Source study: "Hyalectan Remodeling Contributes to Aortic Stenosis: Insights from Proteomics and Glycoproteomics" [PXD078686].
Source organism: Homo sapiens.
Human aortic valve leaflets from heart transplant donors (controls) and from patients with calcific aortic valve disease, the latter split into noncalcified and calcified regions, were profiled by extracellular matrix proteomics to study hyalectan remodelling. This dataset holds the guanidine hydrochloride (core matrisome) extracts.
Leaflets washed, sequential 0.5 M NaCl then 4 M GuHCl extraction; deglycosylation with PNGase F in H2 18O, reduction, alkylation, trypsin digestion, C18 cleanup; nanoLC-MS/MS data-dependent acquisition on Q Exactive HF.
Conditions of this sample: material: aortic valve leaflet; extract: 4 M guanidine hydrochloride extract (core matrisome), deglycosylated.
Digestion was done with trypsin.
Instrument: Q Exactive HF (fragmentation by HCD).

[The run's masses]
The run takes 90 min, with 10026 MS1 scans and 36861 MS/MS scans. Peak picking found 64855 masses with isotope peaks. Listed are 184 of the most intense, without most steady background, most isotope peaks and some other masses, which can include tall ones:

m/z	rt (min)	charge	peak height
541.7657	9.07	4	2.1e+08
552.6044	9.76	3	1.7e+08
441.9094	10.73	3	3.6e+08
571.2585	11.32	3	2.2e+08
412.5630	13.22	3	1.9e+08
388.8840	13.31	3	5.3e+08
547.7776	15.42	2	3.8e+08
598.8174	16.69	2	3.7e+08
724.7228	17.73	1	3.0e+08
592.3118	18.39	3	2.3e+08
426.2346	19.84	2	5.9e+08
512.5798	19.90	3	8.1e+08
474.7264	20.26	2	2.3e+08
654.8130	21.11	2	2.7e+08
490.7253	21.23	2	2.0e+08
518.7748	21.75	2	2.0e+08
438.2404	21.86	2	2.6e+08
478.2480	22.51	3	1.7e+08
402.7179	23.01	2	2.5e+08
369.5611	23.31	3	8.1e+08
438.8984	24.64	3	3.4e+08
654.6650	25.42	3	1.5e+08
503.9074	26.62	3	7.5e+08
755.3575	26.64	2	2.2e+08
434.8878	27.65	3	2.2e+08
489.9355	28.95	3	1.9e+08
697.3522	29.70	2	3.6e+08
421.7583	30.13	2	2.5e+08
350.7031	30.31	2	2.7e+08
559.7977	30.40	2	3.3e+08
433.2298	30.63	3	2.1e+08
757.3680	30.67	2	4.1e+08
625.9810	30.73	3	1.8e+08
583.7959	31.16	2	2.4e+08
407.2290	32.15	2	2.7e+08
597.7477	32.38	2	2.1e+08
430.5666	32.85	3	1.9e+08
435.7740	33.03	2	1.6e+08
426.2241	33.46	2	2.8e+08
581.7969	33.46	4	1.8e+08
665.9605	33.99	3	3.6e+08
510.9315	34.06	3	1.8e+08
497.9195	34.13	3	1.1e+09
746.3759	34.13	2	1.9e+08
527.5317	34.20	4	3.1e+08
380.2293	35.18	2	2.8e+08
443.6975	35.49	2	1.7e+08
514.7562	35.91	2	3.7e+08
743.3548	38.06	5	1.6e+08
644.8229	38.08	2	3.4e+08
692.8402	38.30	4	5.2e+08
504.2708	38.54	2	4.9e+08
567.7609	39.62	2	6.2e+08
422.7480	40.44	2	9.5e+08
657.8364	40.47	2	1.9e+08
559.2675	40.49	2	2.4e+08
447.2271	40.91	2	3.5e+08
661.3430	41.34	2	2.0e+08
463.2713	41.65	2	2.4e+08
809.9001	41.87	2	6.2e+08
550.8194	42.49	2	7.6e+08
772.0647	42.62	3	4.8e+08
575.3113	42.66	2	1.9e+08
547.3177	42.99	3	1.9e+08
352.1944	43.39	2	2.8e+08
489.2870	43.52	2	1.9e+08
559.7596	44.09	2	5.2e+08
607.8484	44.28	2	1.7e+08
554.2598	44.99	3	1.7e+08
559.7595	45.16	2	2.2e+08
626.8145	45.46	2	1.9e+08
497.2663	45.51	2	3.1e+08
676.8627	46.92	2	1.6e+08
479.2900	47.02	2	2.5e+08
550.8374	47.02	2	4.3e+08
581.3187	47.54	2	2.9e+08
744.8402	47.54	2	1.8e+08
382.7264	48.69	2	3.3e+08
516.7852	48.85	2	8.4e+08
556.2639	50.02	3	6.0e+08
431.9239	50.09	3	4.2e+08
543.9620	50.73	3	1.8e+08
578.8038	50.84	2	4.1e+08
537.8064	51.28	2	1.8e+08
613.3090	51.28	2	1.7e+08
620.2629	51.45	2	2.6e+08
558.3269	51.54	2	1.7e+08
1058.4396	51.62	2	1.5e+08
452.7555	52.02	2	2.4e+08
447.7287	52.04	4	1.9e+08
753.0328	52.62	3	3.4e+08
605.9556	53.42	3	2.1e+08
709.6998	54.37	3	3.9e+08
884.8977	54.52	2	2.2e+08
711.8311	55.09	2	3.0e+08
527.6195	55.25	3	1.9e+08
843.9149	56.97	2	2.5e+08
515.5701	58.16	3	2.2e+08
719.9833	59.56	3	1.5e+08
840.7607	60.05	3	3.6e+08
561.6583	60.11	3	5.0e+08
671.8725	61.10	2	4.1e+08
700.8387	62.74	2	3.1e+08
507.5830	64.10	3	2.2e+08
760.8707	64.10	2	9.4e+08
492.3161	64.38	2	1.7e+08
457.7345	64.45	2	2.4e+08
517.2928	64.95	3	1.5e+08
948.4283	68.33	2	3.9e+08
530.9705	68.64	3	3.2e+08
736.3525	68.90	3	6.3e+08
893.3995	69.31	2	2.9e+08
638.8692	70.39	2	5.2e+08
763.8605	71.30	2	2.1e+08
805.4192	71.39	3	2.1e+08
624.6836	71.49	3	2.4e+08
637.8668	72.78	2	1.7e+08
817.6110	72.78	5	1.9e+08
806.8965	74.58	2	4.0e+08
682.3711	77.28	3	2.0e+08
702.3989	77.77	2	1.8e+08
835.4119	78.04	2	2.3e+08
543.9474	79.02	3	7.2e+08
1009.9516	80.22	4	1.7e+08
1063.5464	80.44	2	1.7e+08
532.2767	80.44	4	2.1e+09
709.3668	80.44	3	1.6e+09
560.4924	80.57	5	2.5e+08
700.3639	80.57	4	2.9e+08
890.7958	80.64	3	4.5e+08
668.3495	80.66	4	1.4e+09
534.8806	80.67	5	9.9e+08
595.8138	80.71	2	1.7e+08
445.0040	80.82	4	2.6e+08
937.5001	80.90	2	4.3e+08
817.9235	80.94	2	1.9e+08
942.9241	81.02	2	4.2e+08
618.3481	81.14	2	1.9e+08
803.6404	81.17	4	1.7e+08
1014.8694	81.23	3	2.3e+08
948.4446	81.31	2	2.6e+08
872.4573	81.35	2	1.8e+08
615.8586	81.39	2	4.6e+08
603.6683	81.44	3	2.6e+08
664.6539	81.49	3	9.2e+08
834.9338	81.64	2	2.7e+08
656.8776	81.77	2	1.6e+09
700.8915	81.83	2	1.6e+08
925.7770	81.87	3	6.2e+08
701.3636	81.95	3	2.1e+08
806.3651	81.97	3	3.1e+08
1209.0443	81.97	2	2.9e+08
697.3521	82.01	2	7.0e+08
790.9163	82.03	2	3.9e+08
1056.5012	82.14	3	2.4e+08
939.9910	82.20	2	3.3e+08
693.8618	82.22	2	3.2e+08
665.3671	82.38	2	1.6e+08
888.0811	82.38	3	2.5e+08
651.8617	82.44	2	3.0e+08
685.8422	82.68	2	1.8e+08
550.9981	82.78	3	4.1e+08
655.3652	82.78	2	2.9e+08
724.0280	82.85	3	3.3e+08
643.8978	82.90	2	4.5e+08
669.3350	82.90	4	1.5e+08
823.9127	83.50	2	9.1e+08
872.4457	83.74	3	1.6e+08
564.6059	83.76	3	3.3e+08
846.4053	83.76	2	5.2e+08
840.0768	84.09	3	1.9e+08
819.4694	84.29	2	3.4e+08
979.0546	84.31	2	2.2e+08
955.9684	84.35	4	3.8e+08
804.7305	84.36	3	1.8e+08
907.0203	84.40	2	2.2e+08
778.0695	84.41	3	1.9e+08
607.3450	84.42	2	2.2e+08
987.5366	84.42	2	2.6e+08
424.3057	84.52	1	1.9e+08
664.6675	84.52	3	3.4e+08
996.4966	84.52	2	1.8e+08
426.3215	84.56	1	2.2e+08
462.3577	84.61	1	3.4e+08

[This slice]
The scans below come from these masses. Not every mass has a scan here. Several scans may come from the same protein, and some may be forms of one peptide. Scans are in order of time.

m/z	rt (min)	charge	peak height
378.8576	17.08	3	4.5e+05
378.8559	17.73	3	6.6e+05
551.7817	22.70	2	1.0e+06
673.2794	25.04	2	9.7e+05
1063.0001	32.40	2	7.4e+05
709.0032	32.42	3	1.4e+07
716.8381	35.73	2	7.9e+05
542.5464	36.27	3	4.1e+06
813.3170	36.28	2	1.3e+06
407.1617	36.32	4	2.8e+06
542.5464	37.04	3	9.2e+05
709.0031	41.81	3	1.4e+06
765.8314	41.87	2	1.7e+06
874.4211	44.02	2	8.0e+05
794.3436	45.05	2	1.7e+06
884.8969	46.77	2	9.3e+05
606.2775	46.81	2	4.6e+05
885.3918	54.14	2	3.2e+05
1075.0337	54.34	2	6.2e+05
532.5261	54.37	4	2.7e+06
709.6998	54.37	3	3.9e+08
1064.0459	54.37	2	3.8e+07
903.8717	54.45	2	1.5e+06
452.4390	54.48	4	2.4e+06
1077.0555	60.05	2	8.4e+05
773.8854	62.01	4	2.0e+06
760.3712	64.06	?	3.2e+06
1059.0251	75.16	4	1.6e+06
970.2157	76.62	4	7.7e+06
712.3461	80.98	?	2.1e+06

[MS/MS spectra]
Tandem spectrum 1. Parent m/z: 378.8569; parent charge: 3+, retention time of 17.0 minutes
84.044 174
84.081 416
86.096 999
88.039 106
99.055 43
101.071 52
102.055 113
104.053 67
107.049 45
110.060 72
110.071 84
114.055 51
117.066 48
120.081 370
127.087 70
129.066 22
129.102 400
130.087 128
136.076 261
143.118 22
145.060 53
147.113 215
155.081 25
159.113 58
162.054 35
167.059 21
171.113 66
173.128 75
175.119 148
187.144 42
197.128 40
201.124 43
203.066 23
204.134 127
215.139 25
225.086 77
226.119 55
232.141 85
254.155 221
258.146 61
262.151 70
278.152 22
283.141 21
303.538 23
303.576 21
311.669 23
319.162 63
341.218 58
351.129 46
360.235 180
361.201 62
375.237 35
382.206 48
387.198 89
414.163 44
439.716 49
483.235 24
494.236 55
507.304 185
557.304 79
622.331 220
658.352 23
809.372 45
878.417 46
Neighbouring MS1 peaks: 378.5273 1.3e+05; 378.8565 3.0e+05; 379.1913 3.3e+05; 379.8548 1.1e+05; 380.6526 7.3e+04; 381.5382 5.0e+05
Peptide: [+26.0157]-QDGSVDFGRK [85%]
Assignments: 84.044 is imm(Q-NH3) | 84.081 is imm(K-NH3) | 88.039 is imm(D) | 101.071 is imm(Q) | 120.081 is imm(F) | 127.087 is a1 | 129.102 is y1-H2O | 130.087 is y1-NH3 | 147.113 is y1 | 155.081 is b1 | 254.155 is y4(2+) | 311.669 is y5(2+) | 360.235 is y3 | 361.201 is y6(2+) | 414.163 is b4 | 507.304 is y4 | 622.331 is y5

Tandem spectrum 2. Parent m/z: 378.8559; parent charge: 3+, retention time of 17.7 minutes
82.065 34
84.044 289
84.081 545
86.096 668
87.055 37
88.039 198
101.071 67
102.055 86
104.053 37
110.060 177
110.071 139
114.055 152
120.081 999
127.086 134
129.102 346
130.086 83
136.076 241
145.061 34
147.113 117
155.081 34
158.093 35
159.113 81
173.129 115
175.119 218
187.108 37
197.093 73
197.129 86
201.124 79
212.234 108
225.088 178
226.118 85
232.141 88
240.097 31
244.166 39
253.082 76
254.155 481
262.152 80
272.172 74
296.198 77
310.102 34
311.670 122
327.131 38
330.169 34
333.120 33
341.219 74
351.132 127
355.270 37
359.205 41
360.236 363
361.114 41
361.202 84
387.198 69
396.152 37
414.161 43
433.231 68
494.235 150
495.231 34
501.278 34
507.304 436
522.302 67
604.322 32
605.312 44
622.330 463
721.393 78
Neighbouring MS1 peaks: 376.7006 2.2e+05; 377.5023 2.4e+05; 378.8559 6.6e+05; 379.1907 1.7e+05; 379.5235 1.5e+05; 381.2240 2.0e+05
Same precursor as scan 1. Recurring here: scan 1's b4, y1, y3, y4, y4(2+), y5, y5(2+) and y6(2+).
Peptide: [+26.0157]-QDGSVDFGRK [90%]
Assignments: 84.044 is imm(Q-NH3) | 84.081 is imm(K-NH3) | 88.039 is imm(D) | 101.071 is imm(Q) | 120.081 is imm(F) | 127.086 is a1 | 129.102 is y1-H2O | 130.086 is y1-NH3 | 145.061 is internal GS | 147.113 is y1 | 155.081 is b1 | 159.113 is internal SV-CO | 187.108 is internal SV | 253.082 is b2-NH3 | 254.155 is y4(2+) | 310.102 is b3-NH3 | 311.670 is y5(2+) | 327.131 is b3 | 360.236 is y3 | 361.202 is y6(2+) | 396.152 is b4-H2O | 414.161 is b4 | 433.231 is y8(2+) | 507.304 is y4 | 604.322 is y5-H2O | 605.312 is y5-NH3 | 622.330 is y5 | 721.393 is y6

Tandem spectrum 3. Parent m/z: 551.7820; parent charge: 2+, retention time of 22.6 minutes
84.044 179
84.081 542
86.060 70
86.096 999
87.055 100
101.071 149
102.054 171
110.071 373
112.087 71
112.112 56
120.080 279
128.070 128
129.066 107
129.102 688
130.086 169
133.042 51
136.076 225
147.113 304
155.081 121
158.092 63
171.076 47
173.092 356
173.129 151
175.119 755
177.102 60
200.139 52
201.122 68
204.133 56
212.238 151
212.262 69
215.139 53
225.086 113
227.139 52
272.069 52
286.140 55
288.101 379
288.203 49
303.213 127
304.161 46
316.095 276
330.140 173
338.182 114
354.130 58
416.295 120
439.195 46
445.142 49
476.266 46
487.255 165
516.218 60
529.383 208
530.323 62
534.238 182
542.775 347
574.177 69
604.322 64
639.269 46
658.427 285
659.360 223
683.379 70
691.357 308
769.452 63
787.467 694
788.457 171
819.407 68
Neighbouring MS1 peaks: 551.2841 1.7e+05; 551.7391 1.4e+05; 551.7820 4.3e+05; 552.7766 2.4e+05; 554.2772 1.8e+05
Peptide: [+26.0157]-EC[+57.0215]EEIIRK [90%]
Assignments: 84.044 is imm(E-H2O) | 84.081 is imm(K-NH3) | 86.096 is imm(L/I) | 102.054 is imm(E) | 112.087 is imm(R-NH3) | 128.070 is a1 | 129.102 is y1-H2O | 130.086 is y1-NH3 | 133.042 is imm(C(cam)) | 147.113 is y1 | 288.101 is a2 | 303.213 is y2 | 316.095 is b2 | 416.295 is y3 | 445.142 is b3 | 529.383 is y4 | 542.775 is parent-H2O(2+) | 574.177 is b4 | 658.427 is y5 | 769.452 is y6-H2O | 787.467 is y6

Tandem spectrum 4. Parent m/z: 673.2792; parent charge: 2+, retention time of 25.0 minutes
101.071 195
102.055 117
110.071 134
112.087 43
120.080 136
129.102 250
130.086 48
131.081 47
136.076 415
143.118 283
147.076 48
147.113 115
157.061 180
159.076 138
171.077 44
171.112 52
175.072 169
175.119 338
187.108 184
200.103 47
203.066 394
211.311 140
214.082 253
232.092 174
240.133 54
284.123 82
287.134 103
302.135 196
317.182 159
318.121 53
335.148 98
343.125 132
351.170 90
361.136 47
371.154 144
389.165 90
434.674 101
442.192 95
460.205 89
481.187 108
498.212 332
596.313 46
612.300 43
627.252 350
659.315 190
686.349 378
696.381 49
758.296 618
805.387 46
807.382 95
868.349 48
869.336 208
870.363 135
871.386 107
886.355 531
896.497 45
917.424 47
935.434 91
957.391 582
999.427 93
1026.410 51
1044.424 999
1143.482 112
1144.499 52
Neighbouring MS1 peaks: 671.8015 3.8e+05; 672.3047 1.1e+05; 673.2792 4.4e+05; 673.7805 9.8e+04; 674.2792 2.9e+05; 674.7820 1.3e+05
Peptide: SDVSAQMEYC[+57.0215]R [99%]
Assignments: 101.071 is imm(Q) | 102.055 is imm(E) | 112.087 is imm(R-NH3) | 131.081 is internal SA-CO | 136.076 is imm(Y) | 159.076 is internal SA | 175.072 is a2 | 175.119 is y1 | 187.108 is internal VS | 200.103 is internal AQ | 203.066 is b2 | 284.123 is b3-H2O | 287.134 is internal SAQ | 302.135 is b3 | 318.121 is y2-NH3 | 335.148 is y2 | 371.154 is b4-H2O | 389.165 is b4 | 434.674 is y6-H2O(2+) | 442.192 is b5-H2O | 460.205 is b5 | 481.187 is y3-NH3 | 498.212 is y3 | 627.252 is y4 | 758.296 is y5 | 868.349 is y6-H2O | 886.355 is y6 | 957.391 is y7 | 1026.410 is y8-H2O | 1044.424 is y8 | 1143.482 is y9

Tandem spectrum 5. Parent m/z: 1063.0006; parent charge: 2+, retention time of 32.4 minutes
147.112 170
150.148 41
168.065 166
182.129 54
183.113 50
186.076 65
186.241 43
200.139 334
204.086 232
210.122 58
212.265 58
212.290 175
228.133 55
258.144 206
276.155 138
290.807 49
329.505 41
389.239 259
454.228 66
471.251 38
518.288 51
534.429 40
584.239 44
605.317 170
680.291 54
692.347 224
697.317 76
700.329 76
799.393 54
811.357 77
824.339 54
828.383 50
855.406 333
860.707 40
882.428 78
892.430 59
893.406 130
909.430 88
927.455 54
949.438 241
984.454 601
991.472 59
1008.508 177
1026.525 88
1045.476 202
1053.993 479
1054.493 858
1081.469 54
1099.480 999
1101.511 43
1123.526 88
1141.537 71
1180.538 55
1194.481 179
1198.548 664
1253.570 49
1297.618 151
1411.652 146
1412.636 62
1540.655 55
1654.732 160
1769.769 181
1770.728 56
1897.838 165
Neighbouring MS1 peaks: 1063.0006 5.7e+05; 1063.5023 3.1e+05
Peptide: QVKDNENVVN[+0.9840]EYSSELEK [99%]
Assignments: 147.112 is y1 | 200.139 is a2 | 210.122 is b2-H2O | 228.133 is b2 | 258.144 is y2-H2O | 276.155 is y2 | 389.239 is y3 | 454.228 is b4-NH3 | 471.251 is b4 | 518.288 is y4 | 605.317 is y5 | 692.347 is y6 | 697.317 is b6-NH3 | 811.357 is b7-NH3 | 828.383 is b7 | 855.406 is y7 | 909.430 is b8-H2O | 927.455 is b8 | 949.438 is y16(2+) | 984.454 is y8 | 1008.508 is b9-H2O | 1026.525 is b9 | 1053.993 is parent-H2O(2+) | 1054.493 is parent-NH3(2+) | 1081.469 is y9-H2O | 1099.480 is y9 | 1123.526 is b10-H2O | 1141.537 is b10 | 1180.538 is y10-H2O | 1198.548 is y10 | 1253.570 is b11-NH3 | 1297.618 is y11 | 1411.652 is y12 | 1654.732 is y14 | 1769.769 is y15 | 1897.838 is y16

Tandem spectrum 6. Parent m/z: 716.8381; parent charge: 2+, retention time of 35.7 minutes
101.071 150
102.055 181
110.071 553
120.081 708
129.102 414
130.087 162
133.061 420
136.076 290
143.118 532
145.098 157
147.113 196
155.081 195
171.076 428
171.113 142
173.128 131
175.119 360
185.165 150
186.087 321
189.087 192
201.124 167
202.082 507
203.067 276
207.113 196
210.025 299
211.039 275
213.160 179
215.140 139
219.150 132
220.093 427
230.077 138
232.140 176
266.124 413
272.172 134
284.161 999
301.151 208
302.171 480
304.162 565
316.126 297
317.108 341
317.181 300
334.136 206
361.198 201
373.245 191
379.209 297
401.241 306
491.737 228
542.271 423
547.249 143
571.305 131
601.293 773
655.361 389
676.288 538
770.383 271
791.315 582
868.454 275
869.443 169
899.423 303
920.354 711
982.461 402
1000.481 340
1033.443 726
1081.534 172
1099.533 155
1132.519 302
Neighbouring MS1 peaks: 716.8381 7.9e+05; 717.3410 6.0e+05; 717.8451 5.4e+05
Peptide: HQLYIDETVNSN [99%]
Assignments: 101.071 is imm(Q) | 102.055 is imm(E) | 110.071 is imm(H) | 133.061 is y1 | 136.076 is imm(Y) | 202.082 is y2-H2O | 203.067 is y2-NH3 | 220.093 is y2 | 266.124 is b2 | 301.151 is internal VNS | 316.126 is y3-H2O | 317.108 is y3-NH3 | 334.136 is y3 | 361.198 is b3-H2O | 379.209 is b3 | 491.737 is b8-H2O(2+) | 542.271 is b4 | 655.361 is b5 | 770.383 is b6 | 899.423 is b7 | 982.461 is b8-H2O | 1000.481 is b8 | 1081.534 is b9-H2O | 1099.533 is b9

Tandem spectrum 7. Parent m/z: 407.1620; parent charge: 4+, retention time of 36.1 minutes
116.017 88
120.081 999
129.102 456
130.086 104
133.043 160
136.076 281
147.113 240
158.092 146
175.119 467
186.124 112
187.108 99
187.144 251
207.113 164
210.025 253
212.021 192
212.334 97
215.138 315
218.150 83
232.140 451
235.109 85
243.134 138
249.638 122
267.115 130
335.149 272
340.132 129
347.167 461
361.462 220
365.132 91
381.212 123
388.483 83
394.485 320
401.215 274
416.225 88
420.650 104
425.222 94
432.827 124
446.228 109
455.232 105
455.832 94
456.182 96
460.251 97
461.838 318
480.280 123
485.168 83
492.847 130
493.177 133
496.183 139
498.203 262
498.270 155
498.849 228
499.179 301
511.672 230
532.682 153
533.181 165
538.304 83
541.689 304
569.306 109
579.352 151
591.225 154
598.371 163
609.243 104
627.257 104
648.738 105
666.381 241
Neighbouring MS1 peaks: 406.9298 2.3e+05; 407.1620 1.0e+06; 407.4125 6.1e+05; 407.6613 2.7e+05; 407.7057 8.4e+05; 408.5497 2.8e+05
Peptide: unknown

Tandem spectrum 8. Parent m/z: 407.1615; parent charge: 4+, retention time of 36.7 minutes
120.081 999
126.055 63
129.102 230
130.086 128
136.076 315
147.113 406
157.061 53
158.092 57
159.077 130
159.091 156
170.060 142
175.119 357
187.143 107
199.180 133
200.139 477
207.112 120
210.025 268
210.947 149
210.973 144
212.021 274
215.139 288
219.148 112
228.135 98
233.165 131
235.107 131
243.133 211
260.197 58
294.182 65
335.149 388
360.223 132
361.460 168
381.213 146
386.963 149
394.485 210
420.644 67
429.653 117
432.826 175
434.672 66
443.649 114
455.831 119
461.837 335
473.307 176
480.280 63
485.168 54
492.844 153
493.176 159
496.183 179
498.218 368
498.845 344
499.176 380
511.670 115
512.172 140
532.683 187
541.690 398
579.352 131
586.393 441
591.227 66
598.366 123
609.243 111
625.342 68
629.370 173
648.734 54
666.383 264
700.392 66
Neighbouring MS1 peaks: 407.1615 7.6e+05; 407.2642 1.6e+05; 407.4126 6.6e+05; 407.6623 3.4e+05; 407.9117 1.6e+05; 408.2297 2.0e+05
Against scan 4, the neutral mass is about 280.07 Da heavier. The peaks in common include scan 4's y1, y2 and y3.
Peptide: LESDVSAQMEYC[+57.0215]R and a calcium ion in place of two protons (+37.947 Da), position not fixed by the fragments [90%]
Assignments: 136.076 is imm(Y) | 158.092 is y1-NH3 | 175.119 is y1 | 215.139 is a2 | 243.133 is b2 | 335.149 is y2 | 498.218 is y3 | 532.683 is y8-H2O(2+) | 541.690 is y8(2+) | 591.227 is y9(2+) | 648.734 is y10(2+)

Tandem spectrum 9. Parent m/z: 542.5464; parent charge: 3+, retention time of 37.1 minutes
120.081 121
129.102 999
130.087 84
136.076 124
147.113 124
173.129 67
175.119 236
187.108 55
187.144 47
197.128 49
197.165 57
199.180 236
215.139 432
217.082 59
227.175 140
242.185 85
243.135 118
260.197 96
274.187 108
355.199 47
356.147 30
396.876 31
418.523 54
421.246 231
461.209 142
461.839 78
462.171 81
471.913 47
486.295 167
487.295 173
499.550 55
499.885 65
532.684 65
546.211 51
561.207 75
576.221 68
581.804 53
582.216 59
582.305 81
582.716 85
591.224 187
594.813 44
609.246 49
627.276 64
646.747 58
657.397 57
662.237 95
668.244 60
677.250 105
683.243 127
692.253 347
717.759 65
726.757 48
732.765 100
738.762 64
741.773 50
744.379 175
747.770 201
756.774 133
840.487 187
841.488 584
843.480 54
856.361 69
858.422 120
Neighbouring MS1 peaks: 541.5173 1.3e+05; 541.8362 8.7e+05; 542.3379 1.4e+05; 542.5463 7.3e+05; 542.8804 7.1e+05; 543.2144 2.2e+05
Peptide: unknown

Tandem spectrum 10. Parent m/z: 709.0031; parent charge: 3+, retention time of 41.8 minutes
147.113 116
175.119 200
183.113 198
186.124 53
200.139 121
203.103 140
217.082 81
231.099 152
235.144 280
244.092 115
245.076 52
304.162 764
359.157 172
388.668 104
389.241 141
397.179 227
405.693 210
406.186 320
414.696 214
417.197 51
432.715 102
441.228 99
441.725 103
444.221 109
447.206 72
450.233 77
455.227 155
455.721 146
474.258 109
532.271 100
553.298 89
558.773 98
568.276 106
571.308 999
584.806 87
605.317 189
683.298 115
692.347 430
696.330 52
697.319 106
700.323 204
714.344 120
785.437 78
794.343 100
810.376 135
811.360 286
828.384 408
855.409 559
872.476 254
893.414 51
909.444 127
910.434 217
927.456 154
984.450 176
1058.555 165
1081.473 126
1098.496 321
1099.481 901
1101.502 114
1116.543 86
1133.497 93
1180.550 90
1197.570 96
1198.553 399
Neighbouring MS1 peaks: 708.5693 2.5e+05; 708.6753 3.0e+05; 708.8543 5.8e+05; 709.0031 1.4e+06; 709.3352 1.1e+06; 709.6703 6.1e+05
Same neutral mass as scan 5, in a different charge state, but 9 min later. The peaks in common include that scan's y1, y3, y5, y6, y7, y8, y9 and y10.
Peptide: QVKDNENVVN[+0.9840]EYSSELEK [98%]
Assignments: 147.113 is y1 | 200.139 is a2 | 217.082 is internal SE | 244.092 is internal NE | 245.076 is internal N[+0.9840]E | 389.241 is y3 | 405.693 is b7-H2O(2+) | 406.186 is b7-NH3(2+) | 414.696 is b7(2+) | 417.197 is internal SSEL | 455.227 is b8-H2O(2+) | 455.721 is b8-NH3(2+) | 568.276 is b5-NH3 | 605.317 is y5 | 692.347 is y6 | 696.330 is b6-H2O | 697.319 is b6-NH3 | 714.344 is b6 | 810.376 is b7-H2O | 811.360 is b7-NH3 | 828.384 is b7 | 855.409 is y7 | 909.444 is b8-H2O | 910.434 is b8-NH3 | 927.456 is b8 | 984.450 is y8 | 1081.473 is y9-H2O | 1099.481 is y9 | 1180.550 is y10-H2O | 1198.553 is y10

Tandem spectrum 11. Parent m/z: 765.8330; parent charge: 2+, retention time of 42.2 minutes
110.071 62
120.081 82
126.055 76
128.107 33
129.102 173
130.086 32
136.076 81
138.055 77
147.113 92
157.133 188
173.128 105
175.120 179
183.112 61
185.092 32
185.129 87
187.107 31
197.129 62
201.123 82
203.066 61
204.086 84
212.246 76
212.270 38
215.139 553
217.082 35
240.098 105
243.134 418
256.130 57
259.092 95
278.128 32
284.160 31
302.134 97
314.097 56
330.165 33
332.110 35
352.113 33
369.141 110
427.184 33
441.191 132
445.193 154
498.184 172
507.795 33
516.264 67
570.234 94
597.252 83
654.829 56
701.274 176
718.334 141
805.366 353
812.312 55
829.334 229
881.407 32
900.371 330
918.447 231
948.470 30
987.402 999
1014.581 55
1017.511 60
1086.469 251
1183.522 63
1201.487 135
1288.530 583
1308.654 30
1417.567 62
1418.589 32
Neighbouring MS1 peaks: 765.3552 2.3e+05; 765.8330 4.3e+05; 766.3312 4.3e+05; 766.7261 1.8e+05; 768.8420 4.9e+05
Peptide: LESDVSAQMEYCR [99%]
Assignments: 136.076 is imm(Y) | 175.120 is y1 | 187.107 is internal VS | 203.066 is internal SD | 215.139 is a2 | 217.082 is internal ES | 243.134 is b2 | 278.128 is y2 | 302.134 is internal SDV | 314.097 is internal ESD-H2O | 330.165 is b3 | 332.110 is internal ESD | 427.184 is b4-H2O | 441.191 is y3 | 445.193 is b4 | 570.234 is y4 | 701.274 is y5 | 812.312 is y6-NH3 | 829.334 is y6 | 900.371 is y7 | 987.402 is y8 | 1086.469 is y9 | 1201.487 is y10 | 1288.530 is y11 | 1417.567 is y12

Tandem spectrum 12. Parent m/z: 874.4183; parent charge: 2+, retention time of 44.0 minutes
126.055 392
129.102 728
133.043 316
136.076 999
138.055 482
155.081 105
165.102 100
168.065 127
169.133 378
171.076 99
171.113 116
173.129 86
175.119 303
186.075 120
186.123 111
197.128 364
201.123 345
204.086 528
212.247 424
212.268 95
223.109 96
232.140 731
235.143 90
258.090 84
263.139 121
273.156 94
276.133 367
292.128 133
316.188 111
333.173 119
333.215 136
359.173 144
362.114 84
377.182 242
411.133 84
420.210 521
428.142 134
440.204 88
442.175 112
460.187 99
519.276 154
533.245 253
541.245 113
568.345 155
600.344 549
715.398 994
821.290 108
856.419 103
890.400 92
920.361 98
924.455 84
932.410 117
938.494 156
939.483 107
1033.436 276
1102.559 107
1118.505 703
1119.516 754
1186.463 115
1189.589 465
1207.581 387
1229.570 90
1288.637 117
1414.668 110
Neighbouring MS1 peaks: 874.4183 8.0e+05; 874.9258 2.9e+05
Peptide: TPC[+57.0215]TVSC[+57.0215]NIPVVSGKE [99%]
Assignments: 133.043 is imm(C(cam)) | 171.113 is a2 | 273.156 is internal SGK | 333.173 is y3 | 362.114 is internal SC[+57.0215]N | 420.210 is y4 | 442.175 is b4-H2O | 460.187 is b4 | 519.276 is y5 | 541.245 is b5-H2O | 568.345 is internal PVVSGK | 600.344 is y6-H2O | 715.398 is y7 | 920.361 is b8 | 1033.436 is b9 | 1102.559 is y10 | 1189.589 is y11 | 1229.570 is b11

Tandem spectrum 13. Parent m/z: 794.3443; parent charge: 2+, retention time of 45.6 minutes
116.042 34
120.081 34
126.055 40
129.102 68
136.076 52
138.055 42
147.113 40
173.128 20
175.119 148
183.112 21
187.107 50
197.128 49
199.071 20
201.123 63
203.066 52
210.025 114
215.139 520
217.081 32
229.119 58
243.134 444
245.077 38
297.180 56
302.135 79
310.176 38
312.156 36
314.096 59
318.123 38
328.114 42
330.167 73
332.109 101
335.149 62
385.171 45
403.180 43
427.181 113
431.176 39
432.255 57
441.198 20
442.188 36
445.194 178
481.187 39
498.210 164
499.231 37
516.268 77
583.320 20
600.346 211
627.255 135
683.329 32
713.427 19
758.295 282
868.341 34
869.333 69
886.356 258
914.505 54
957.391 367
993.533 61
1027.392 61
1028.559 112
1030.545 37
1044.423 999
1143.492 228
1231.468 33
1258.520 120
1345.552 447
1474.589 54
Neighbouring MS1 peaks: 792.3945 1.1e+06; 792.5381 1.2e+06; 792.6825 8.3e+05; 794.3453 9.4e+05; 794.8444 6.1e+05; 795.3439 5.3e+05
Against scan 11, the neutral mass is about 57.02 Da heavier. The peaks in common include scan 11's b2, b3, b4 and y1. Moved by the same mass: that scan's y2 to 335.149, y3 to 498.210, y4 to 627.255, y5 to 758.295, y6 to 886.356.
Peptide: LESDVSAQMEYC[+57.0215]R [99%]
Assignments: 136.076 is imm(Y) | 175.119 is y1 | 187.107 is internal VS | 199.071 is internal ES-H2O | 203.066 is internal SD | 215.139 is a2 | 217.081 is internal ES | 243.134 is b2 | 302.135 is internal SDV | 312.156 is b3-H2O | 314.096 is internal ESD-H2O | 318.123 is y2-NH3 | 330.167 is b3 | 332.109 is internal ESD | 335.149 is y2 | 427.181 is b4-H2O | 431.176 is internal ESDV | 445.194 is b4 | 481.187 is y3-NH3 | 498.210 is y3 | 627.255 is y4 | 758.295 is y5 | 868.341 is y6-H2O | 869.333 is y6-NH3 | 886.356 is y6 | 957.391 is y7 | 1027.392 is y8-NH3 | 1044.423 is y8 | 1143.492 is y9 | 1258.520 is y10 | 1345.552 is y11 | 1474.589 is y12

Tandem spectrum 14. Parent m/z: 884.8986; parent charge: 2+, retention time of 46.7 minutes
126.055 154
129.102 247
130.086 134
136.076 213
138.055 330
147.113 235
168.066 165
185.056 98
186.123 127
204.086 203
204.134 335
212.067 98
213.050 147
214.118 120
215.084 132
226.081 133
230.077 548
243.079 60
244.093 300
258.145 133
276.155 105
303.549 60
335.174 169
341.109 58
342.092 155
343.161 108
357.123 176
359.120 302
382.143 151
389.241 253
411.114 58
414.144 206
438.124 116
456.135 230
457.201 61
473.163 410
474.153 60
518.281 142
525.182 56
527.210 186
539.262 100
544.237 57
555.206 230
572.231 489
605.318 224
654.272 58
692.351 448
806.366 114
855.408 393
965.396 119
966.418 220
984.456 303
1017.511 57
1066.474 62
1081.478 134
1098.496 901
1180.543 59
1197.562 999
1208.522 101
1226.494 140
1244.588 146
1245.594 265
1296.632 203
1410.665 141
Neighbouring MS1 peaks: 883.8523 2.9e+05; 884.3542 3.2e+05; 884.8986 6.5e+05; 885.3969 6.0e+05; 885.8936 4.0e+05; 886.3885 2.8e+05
Relative to scan 5, the neutral mass is about 356.20 Da lighter. Shared peaks include that scan's y1, y2, y3, y4, y5, y6, y7 and y8.
Peptide: DNENVVNEYSSELEK [99%]
Assignments: 129.102 is y1-H2O | 130.086 is y1-NH3 | 136.076 is imm(Y) | 147.113 is y1 | 186.123 is internal NV-CO | 212.067 is b2-H2O | 213.050 is b2-NH3 | 214.118 is internal NV | 226.081 is internal NE-H2O | 230.077 is b2 | 244.093 is internal NE | 258.145 is y2-H2O | 276.155 is y2 | 341.109 is b3-H2O | 342.092 is b3-NH3 | 343.161 is internal ENV | 359.120 is b3 | 389.241 is y3 | 456.135 is b4-NH3 | 457.201 is internal NENV | 473.163 is b4 | 518.281 is y4 | 544.237 is a5 | 555.206 is b5-NH3 | 572.231 is b5 | 605.318 is y5 | 654.272 is b6-NH3 | 692.351 is y6 | 855.408 is y7 | 984.456 is y8 | 1081.478 is y9-NH3 | 1098.496 is y9 | 1180.543 is y10-NH3 | 1197.562 is y10 | 1296.632 is y11 | 1410.665 is y12

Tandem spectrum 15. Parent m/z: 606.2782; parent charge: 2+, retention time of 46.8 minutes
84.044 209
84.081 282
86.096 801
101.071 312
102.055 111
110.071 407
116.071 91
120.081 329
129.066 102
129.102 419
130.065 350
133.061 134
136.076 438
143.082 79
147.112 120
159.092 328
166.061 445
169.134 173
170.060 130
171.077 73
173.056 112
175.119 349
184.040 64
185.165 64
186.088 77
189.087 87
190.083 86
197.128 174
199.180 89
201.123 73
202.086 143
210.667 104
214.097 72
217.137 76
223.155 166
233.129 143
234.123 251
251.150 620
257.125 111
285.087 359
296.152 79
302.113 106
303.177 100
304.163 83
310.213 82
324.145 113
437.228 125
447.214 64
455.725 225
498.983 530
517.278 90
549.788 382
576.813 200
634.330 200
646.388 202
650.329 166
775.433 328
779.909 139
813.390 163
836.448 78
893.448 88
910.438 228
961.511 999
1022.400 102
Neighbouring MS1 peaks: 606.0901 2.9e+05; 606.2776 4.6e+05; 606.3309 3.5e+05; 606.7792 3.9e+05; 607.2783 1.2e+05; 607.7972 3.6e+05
Peptide: WDPYKQGFGN [80%]
Assignments: 84.044 is imm(Q-NH3) | 84.081 is imm(K-NH3) | 101.071 is imm(Q) | 120.081 is imm(F) | 133.061 is y1 | 136.076 is imm(Y) | 159.092 is imm(W) | 173.056 is y2-NH3 | 190.083 is y2 | 302.113 is b2 | 447.214 is y8-NH3(2+) | 455.725 is y8(2+) | 650.329 is y6 | 813.390 is y7 | 910.438 is y8

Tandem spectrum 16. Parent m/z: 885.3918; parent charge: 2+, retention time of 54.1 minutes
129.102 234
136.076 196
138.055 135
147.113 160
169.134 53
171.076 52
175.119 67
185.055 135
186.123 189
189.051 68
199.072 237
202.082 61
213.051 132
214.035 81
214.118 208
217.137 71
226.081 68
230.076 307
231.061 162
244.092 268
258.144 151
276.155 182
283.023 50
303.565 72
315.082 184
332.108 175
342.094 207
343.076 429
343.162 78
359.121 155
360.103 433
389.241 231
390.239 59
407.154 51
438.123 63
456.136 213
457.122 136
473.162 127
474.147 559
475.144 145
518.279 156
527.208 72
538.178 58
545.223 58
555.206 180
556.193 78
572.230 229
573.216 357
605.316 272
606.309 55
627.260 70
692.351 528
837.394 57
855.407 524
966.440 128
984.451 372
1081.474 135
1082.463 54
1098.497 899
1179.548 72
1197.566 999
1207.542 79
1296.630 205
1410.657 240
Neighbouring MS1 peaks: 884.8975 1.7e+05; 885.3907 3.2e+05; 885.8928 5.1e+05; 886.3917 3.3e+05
Compared with scan 14, the neutral mass is about 0.99 Da heavier. The peaks in common include that scan's y5, y6, y7, y8, y9, y10, y11 and y12. Shifted by that mass: that scan's b2 to 231.061, b3 to 360.103, b4 to 474.147, b5 to 573.216.
Peptide: DN[+0.9840]ENVVNEYSSELEK [80%]
Assignments: 129.102 is y1-H2O | 136.076 is imm(Y) | 147.113 is y1 | 186.123 is internal NV-CO | 213.051 is b2-H2O | 214.035 is b2-NH3 | 214.118 is internal NV | 226.081 is internal EN-H2O | 231.061 is b2 | 244.092 is internal EN | 258.144 is y2-H2O | 276.155 is y2 | 332.108 is a3 | 342.094 is b3-H2O | 343.076 is b3-NH3 | 343.162 is internal ENV | 359.121 is internal N[+0.9840]EN | 360.103 is b3 | 389.241 is y3 | 407.154 is internal NEY | 456.136 is b4-H2O | 457.122 is b4-NH3 | 474.147 is b4 | 518.279 is y4 | 545.223 is a5 | 555.206 is b5-H2O | 556.193 is b5-NH3 | 573.216 is b5 | 605.316 is y5 | 692.351 is y6 | 837.394 is y7-H2O | 855.407 is y7 | 966.440 is y8-H2O | 984.451 is y8 | 1081.474 is y9-NH3 | 1098.497 is y9 | 1179.548 is y10-H2O | 1197.566 is y10 | 1296.630 is y11 | 1410.657 is y12

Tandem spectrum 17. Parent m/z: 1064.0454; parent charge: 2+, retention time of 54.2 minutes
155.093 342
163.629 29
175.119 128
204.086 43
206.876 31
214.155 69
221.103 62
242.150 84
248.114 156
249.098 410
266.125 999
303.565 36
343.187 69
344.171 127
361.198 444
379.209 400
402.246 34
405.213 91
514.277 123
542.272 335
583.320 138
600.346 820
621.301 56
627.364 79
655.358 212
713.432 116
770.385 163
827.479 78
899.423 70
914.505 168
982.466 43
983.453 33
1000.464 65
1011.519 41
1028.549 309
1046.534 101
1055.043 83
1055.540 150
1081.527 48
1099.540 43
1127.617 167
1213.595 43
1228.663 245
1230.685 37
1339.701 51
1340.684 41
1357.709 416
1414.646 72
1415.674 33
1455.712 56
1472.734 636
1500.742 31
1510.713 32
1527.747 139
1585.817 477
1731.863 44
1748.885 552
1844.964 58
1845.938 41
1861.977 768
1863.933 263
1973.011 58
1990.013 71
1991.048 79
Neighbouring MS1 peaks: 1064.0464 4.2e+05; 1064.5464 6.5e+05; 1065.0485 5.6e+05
Against scan 6, the neutral mass is about 694.41 Da heavier. Recurring here: that scan's b2, b3, b4, b5, b6, b7, b8 and b9. Moved by the same mass: scan 6's y1 to 827.479 (y7 here), y2 to 914.505 (y8 here), y3 to 1028.549 (y9 here).
Peptide: HQLYIDETVNSNIPTNLR [99%]
Assignments: 175.119 is y1 | 214.155 is internal QL-CO | 242.150 is internal QL | 248.114 is b2-H2O | 249.098 is b2-NH3 | 266.125 is b2 | 361.198 is b3-H2O | 379.209 is b3 | 402.246 is y3 | 405.213 is internal QLY | 514.277 is a4 | 542.272 is b4 | 583.320 is y5-NH3 | 600.346 is y5 | 627.364 is a5 | 655.358 is b5 | 713.432 is y6 | 770.385 is b6 | 827.479 is y7 | 899.423 is b7 | 914.505 is y8 | 982.466 is b8-H2O | 983.453 is b8-NH3 | 1000.464 is b8 | 1011.519 is y9-NH3 | 1028.549 is y9 | 1055.043 is parent-H2O(2+) | 1055.540 is parent-NH3(2+) | 1081.527 is b9-H2O | 1099.540 is b9 | 1127.617 is y10 | 1213.595 is b10 | 1228.663 is y11 | 1339.701 is y12-H2O | 1340.684 is y12-NH3 | 1357.709 is y12 | 1414.646 is b12 | 1455.712 is y13-NH3 | 1472.734 is y13 | 1510.713 is b13-NH3 | 1527.747 is b13 | 1585.817 is y14 | 1731.863 is y15-NH3 | 1748.885 is y15 | 1861.977 is y16 | 1973.011 is y17-NH3 | 1990.013 is y17

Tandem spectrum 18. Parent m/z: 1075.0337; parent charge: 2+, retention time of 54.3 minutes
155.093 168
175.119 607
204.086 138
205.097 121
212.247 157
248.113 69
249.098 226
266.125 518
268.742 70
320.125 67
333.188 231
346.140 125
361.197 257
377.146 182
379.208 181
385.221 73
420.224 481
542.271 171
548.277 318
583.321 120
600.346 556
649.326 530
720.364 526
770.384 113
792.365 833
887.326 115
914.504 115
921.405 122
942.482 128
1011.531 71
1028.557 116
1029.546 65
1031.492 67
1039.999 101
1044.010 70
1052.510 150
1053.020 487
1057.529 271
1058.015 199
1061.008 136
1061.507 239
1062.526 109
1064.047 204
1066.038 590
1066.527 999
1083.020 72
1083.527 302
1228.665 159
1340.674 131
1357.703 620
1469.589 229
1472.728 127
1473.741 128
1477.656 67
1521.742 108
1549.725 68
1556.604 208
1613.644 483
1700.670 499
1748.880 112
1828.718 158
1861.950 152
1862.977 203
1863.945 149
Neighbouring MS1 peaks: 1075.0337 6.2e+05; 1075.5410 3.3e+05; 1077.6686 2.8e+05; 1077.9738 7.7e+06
Relative to scan 17, the neutral mass is about 21.98 Da heavier. Shared peaks include that scan's b3, b4, y1, y5, y8, y9, y11 and y12. Moved by the same mass: scan 17's b6 to 792.365, b7 to 921.405, b13 to 1549.725.
Peptide: HQLYIDETVNSNIPTNLR and a sodium ion in place of a proton (+21.982 Da), position not fixed by the fragments [90%]
Assignments: 175.119 is y1 | 248.113 is b2-H2O | 249.098 is b2-NH3 | 266.125 is b2 | 361.197 is b3-H2O | 379.208 is b3 | 385.221 is y3-NH3 | 542.271 is b4 | 583.321 is y5-NH3 | 600.346 is y5 | 792.365 is b6 | 914.504 is y8 | 921.405 is b7 | 942.482 is y16(2+) | 1028.557 is y9 | 1066.038 is parent-H2O(2+) | 1066.527 is parent-NH3(2+) | 1228.665 is y11 | 1340.674 is y12-NH3 | 1357.703 is y12 | 1549.725 is b13

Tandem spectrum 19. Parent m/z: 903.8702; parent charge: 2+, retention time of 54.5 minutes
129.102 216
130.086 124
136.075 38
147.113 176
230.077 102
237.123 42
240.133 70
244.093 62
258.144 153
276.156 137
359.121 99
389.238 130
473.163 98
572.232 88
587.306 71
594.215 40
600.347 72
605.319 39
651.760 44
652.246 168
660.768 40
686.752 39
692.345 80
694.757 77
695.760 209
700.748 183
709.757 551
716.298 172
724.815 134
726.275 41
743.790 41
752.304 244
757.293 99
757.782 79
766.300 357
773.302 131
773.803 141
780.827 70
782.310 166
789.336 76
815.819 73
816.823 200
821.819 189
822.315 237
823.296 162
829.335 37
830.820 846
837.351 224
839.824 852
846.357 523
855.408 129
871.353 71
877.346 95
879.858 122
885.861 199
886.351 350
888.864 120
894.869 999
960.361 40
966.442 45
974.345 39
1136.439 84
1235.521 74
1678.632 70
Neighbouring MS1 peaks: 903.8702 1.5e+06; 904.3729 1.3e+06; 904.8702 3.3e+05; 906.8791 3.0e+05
Against scan 14, the neutral mass is about 37.94 Da heavier. Shared peaks include that scan's b4, b5, y1, y2, y3, y5, y6 and y7. Moved by the same mass: scan 14's y9 to 1136.439, y10 to 1235.521.
Peptide: DNENVVNEYSSELEK and a calcium ion in place of two protons (+37.947 Da), position not fixed by the fragments [90%]
Assignments: 129.102 is y1-H2O | 130.086 is y1-NH3 | 136.075 is imm(Y) | 147.113 is y1 | 230.077 is b2 | 258.144 is y2-H2O | 276.156 is y2 | 359.121 is b3 | 389.238 is y3 | 473.163 is b4 | 572.232 is b5 | 587.306 is y5-H2O | 605.319 is y5 | 692.345 is y6 | 716.298 is y12-NH3(2+) | 724.815 is y12(2+) | 780.827 is y13-NH3(2+) | 789.336 is y13(2+) | 837.351 is y14-H2O(2+) | 846.357 is y14(2+) | 855.408 is y7 | 894.869 is parent-H2O(2+) | 1136.439 is y9 | 1235.521 is y10

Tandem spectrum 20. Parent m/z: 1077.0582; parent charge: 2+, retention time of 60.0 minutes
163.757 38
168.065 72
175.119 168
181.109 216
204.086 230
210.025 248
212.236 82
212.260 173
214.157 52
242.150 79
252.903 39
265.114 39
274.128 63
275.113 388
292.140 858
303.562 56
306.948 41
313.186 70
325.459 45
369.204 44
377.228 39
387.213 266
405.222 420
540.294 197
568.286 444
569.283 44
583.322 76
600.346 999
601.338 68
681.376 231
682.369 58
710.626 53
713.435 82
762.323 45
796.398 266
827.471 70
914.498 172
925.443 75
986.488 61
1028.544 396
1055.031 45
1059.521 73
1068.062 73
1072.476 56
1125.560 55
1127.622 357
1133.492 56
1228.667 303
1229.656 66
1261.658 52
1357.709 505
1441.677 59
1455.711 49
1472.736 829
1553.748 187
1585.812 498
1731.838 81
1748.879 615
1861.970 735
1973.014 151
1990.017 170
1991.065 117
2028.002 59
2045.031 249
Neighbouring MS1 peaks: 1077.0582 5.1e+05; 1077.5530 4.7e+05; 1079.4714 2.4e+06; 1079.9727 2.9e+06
Compared with scan 17, this peptide measures about 26.03 Da heavier. Shared peaks include scan 17's y10, y11, y12, y13, y14, y15, y16 and y17. Shifted by that mass: that scan's b4 to 568.286, b5 to 681.376, b6 to 796.398, b7 to 925.443, b9 to 1125.560.
Peptide: [+26.0157]-HQLYIDETVNSNIPTNLR [90%]
Assignments: 175.119 is y1 | 214.157 is internal QL-CO | 242.150 is internal QL | 274.128 is b2-H2O | 275.113 is b2-NH3 | 292.140 is b2 | 377.228 is a3 | 387.213 is b3-H2O | 405.222 is b3 | 540.294 is a4 | 568.286 is b4 | 583.322 is y5-NH3 | 600.346 is y5 | 681.376 is b5 | 713.435 is y6 | 796.398 is b6 | 827.471 is y7 | 914.498 is y8 | 925.443 is b7 | 1028.544 is y9 | 1068.062 is parent-H2O(2+) | 1125.560 is b9 | 1127.622 is y10 | 1228.667 is y11 | 1357.709 is y12 | 1455.711 is y13-NH3 | 1472.736 is y13 | 1553.748 is b13 | 1585.812 is y14 | 1731.838 is y15-NH3 | 1748.879 is y15 | 1861.970 is y16 | 1973.014 is y17-NH3 | 1990.017 is y17

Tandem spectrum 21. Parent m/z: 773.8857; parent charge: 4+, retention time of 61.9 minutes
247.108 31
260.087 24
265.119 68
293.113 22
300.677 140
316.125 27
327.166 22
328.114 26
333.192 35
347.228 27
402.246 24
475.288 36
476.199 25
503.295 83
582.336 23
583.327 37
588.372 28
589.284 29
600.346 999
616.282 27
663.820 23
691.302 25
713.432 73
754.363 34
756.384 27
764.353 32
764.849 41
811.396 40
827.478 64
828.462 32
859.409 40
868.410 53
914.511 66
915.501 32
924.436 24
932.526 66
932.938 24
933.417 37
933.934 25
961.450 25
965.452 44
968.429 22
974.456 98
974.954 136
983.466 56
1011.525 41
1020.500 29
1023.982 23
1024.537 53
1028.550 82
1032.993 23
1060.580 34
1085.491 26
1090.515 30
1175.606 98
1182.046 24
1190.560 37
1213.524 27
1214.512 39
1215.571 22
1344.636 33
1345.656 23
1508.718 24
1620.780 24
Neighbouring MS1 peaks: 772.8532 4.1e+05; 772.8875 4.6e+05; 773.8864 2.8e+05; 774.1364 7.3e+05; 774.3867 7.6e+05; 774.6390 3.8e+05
Compared with scan 17, the neutral mass is about 965.44 Da heavier. The peaks in common include scan 17's y3, y5, y6, y7, y8 and y9. Moved by the same mass: that scan's b3 to 1344.636 (b11 here), b5 to 1620.780 (b13 here).
Peptide: EYSSELEKHQLYIDETVNSNIPTNLR [99%]
Assignments: 265.119 is a2 | 293.113 is b2 | 300.677 is y5(2+) | 316.125 is internal NSN | 402.246 is y3 | 503.295 is y4 | 582.336 is y5-H2O | 583.327 is y5-NH3 | 600.346 is y5 | 616.282 is b10(2+) | 663.820 is b11-H2O(2+) | 691.302 is b6-H2O | 713.432 is y6 | 754.363 is b12(2+) | 827.478 is y7 | 859.409 is b14-H2O(2+) | 868.410 is b14(2+) | 914.511 is y8 | 924.436 is b15-NH3(2+) | 932.938 is b15(2+) | 974.456 is b16-H2O(2+) | 974.954 is b16-NH3(2+) | 983.466 is b16(2+) | 1011.525 is y9-NH3 | 1023.982 is b17-H2O(2+) | 1028.550 is y9 | 1032.993 is b17(2+) | 1085.491 is b9-H2O | 1182.046 is b20-NH3(2+) | 1190.560 is b20(2+) | 1214.512 is b10-NH3 | 1344.636 is b11 | 1620.780 is b13

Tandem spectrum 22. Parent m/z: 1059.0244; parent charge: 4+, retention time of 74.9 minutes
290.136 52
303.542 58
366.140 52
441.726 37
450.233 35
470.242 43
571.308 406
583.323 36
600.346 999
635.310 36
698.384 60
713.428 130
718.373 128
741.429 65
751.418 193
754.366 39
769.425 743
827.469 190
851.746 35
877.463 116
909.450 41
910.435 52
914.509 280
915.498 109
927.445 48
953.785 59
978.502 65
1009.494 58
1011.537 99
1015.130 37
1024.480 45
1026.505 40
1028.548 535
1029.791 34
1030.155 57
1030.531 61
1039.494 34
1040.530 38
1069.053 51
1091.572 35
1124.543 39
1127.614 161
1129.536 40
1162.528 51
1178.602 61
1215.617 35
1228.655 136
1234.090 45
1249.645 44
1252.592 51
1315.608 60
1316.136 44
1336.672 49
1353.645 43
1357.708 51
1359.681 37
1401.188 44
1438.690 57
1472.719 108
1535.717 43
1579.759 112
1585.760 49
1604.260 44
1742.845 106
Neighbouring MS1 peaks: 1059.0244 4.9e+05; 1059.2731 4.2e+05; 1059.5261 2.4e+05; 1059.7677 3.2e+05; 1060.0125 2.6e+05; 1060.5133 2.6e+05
Peptide: QVKDNENVVNEYSSELEKHQ[+0.9840]LYIDETVNSNIPTNLR [50%]; alternatively QVKDNENVVNEYSSELEKHQLYIDETVNSNIPTNLR picked at isotope +1 [30%]
Either deamidation, or the instrument picked a heavier isotope.
Assignments (best match): 583.323 is y5-NH3 | 600.346 is y5 | 635.310 is b11(2+) | 713.428 is y6 | 827.469 is y7 | 909.450 is b8-H2O | 910.435 is b8-NH3 | 914.509 is y8 | 927.445 is b8 | 1009.494 is b9-NH3 | 1011.537 is y9-NH3 | 1026.505 is b9 | 1028.548 is y9 | 1127.614 is y10 | 1228.655 is y11 | 1234.090 is b21-H2O(2+) | 1249.645 is y21(2+) | 1252.592 is b11-NH3 | 1315.608 is b22-H2O(2+) | 1316.136 is b22-NH3(2+) | 1353.645 is b35(3+) | 1357.708 is y12 | 1401.188 is y24(2+) | 1438.690 is b24(2+) | 1472.719 is y13 | 1604.260 is y27(2+)

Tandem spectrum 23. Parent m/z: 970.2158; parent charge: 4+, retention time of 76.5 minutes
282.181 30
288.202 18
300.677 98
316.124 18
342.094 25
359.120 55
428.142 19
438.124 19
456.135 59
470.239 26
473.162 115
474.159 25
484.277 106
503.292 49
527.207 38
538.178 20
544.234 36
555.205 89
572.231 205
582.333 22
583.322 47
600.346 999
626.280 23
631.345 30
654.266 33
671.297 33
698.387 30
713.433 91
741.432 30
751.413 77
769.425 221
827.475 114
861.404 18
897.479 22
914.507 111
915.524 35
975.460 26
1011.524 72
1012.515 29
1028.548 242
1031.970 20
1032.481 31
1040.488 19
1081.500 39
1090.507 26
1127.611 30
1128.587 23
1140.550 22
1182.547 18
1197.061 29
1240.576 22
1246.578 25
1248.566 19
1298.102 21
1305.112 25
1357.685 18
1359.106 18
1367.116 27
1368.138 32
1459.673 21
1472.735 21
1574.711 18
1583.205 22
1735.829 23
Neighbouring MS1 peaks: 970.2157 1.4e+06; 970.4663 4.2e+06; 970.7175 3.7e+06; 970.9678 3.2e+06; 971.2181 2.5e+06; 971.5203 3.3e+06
Peptide: DNENVVNEYSSELEKHQ[+0.9840]LYIDETVNSNIPTNLR [40%]; alternatively DNENVVN[+0.9840]EYSSELEKHQLYIDETVNSNIPTNLR [30%]; alternatively DNENVVNEYSSELEKHQLYIDETVNSNIPTNLR picked at isotope +1 [5%]
Assignments (best match): 288.202 is y2 | 300.677 is y5(2+) | 316.124 is internal NSN | 342.094 is b3-NH3 | 359.120 is b3 | 456.135 is b4-NH3 | 473.162 is b4 | 503.292 is y4 | 544.234 is a5 | 555.205 is b5-NH3 | 572.231 is b5 | 582.333 is y5-H2O | 583.322 is y5-NH3 | 600.346 is y5 | 654.266 is b6-NH3 | 671.297 is b6 | 713.433 is y6 | 827.475 is y7 | 897.479 is y8-NH3 | 914.507 is y8 | 1011.524 is y9-NH3 | 1028.548 is y9 | 1127.611 is y10 | 1128.587 is y19(2+) | 1367.116 is b23-H2O(2+) | 1472.735 is y13 | 1574.711 is b27-NH3(2+) | 1583.205 is b27(2+)

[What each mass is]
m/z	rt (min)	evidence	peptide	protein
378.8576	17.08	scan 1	[+26.0157]-QDGSVDFGRK	FGB
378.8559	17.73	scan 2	[+26.0157]-QDGSVDFGRK	FGB
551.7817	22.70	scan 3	[+26.0157]-EC[+57.0215]EEIIRK	FGB
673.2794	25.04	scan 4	SDVSAQMEYC[+57.0215]R	FGB
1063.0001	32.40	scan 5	QVKDNENVVN[+0.9840]EYSSELEK	FGB
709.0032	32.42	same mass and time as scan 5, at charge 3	QVKDNENVVN[+0.9840]EYSSELEK	FGB
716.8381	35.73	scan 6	HQLYIDETVNSN	FGB
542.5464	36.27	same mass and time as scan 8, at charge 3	LESDVSAQMEYC[+57.0215]R with a calcium ion in place of two protons (+37.947 Da) (unlocalised)	FGB
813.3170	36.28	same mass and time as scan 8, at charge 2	LESDVSAQMEYC[+57.0215]R with a calcium ion in place of two protons (+37.947 Da); the site is not settled	FGB
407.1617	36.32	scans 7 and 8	LESDVSAQMEYC[+57.0215]R with a calcium ion in place of two protons (+37.947 Da) (unlocalised)	FGB
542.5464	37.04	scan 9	unassigned	-
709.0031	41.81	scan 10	QVKDNENVVN[+0.9840]EYSSELEK	FGB
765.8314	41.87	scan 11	LESDVSAQMEYCR	FGB
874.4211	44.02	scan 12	TPC[+57.0215]TVSC[+57.0215]NIPVVSGKE	FGB
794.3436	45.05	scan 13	LESDVSAQMEYC[+57.0215]R	FGB
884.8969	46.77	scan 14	DNENVVNEYSSELEK	FGB
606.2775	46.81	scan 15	WDPYKQGFGN (uncertain)	FGB, if the peptide is right
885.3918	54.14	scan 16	DN[+0.9840]ENVVNEYSSELEK (uncertain)	FGB, if the peptide is right
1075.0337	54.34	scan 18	HQLYIDETVNSNIPTNLR and a sodium ion in place of a proton (+21.982 Da), position not fixed by the fragments	FGB
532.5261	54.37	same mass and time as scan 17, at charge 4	HQLYIDETVNSNIPTNLR	FGB
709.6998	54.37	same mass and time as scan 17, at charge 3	HQLYIDETVNSNIPTNLR	FGB
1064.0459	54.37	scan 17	HQLYIDETVNSNIPTNLR	FGB
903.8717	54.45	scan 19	DNENVVNEYSSELEK with a calcium ion in place of two protons (+37.947 Da) (unlocalised)	FGB
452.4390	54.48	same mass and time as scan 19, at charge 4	DNENVVNEYSSELEK with a calcium ion in place of two protons (+37.947 Da) (unlocalised)	FGB
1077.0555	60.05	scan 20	[+26.0157]-HQLYIDETVNSNIPTNLR	FGB
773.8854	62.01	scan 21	EYSSELEKHQLYIDETVNSNIPTNLR	FGB
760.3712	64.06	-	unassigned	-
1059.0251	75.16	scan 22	QVKDNENVVNEYSSELEKHQ[+0.9840]LYIDETVNSNIPTNLR (only a guess)	FGB, if the peptide is right
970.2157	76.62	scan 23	DNENVVNEYSSELEKHQ[+0.9840]LYIDETVNSNIPTNLR (only a guess)	FGB, if the peptide is right
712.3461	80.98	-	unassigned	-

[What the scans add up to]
- Scans 1, 2, 3, 4, 5, 6, 8, 10, 11, 12, 13, 14, 17, 18, 19, 20 and 21: 10 peptides of Fibrinogen beta chain (FGB, P02675). These scans cover residues 161-196, 212-247 and 286-295 of its 491 residues. Scans 15, 16, 22 and 23 may belong here too.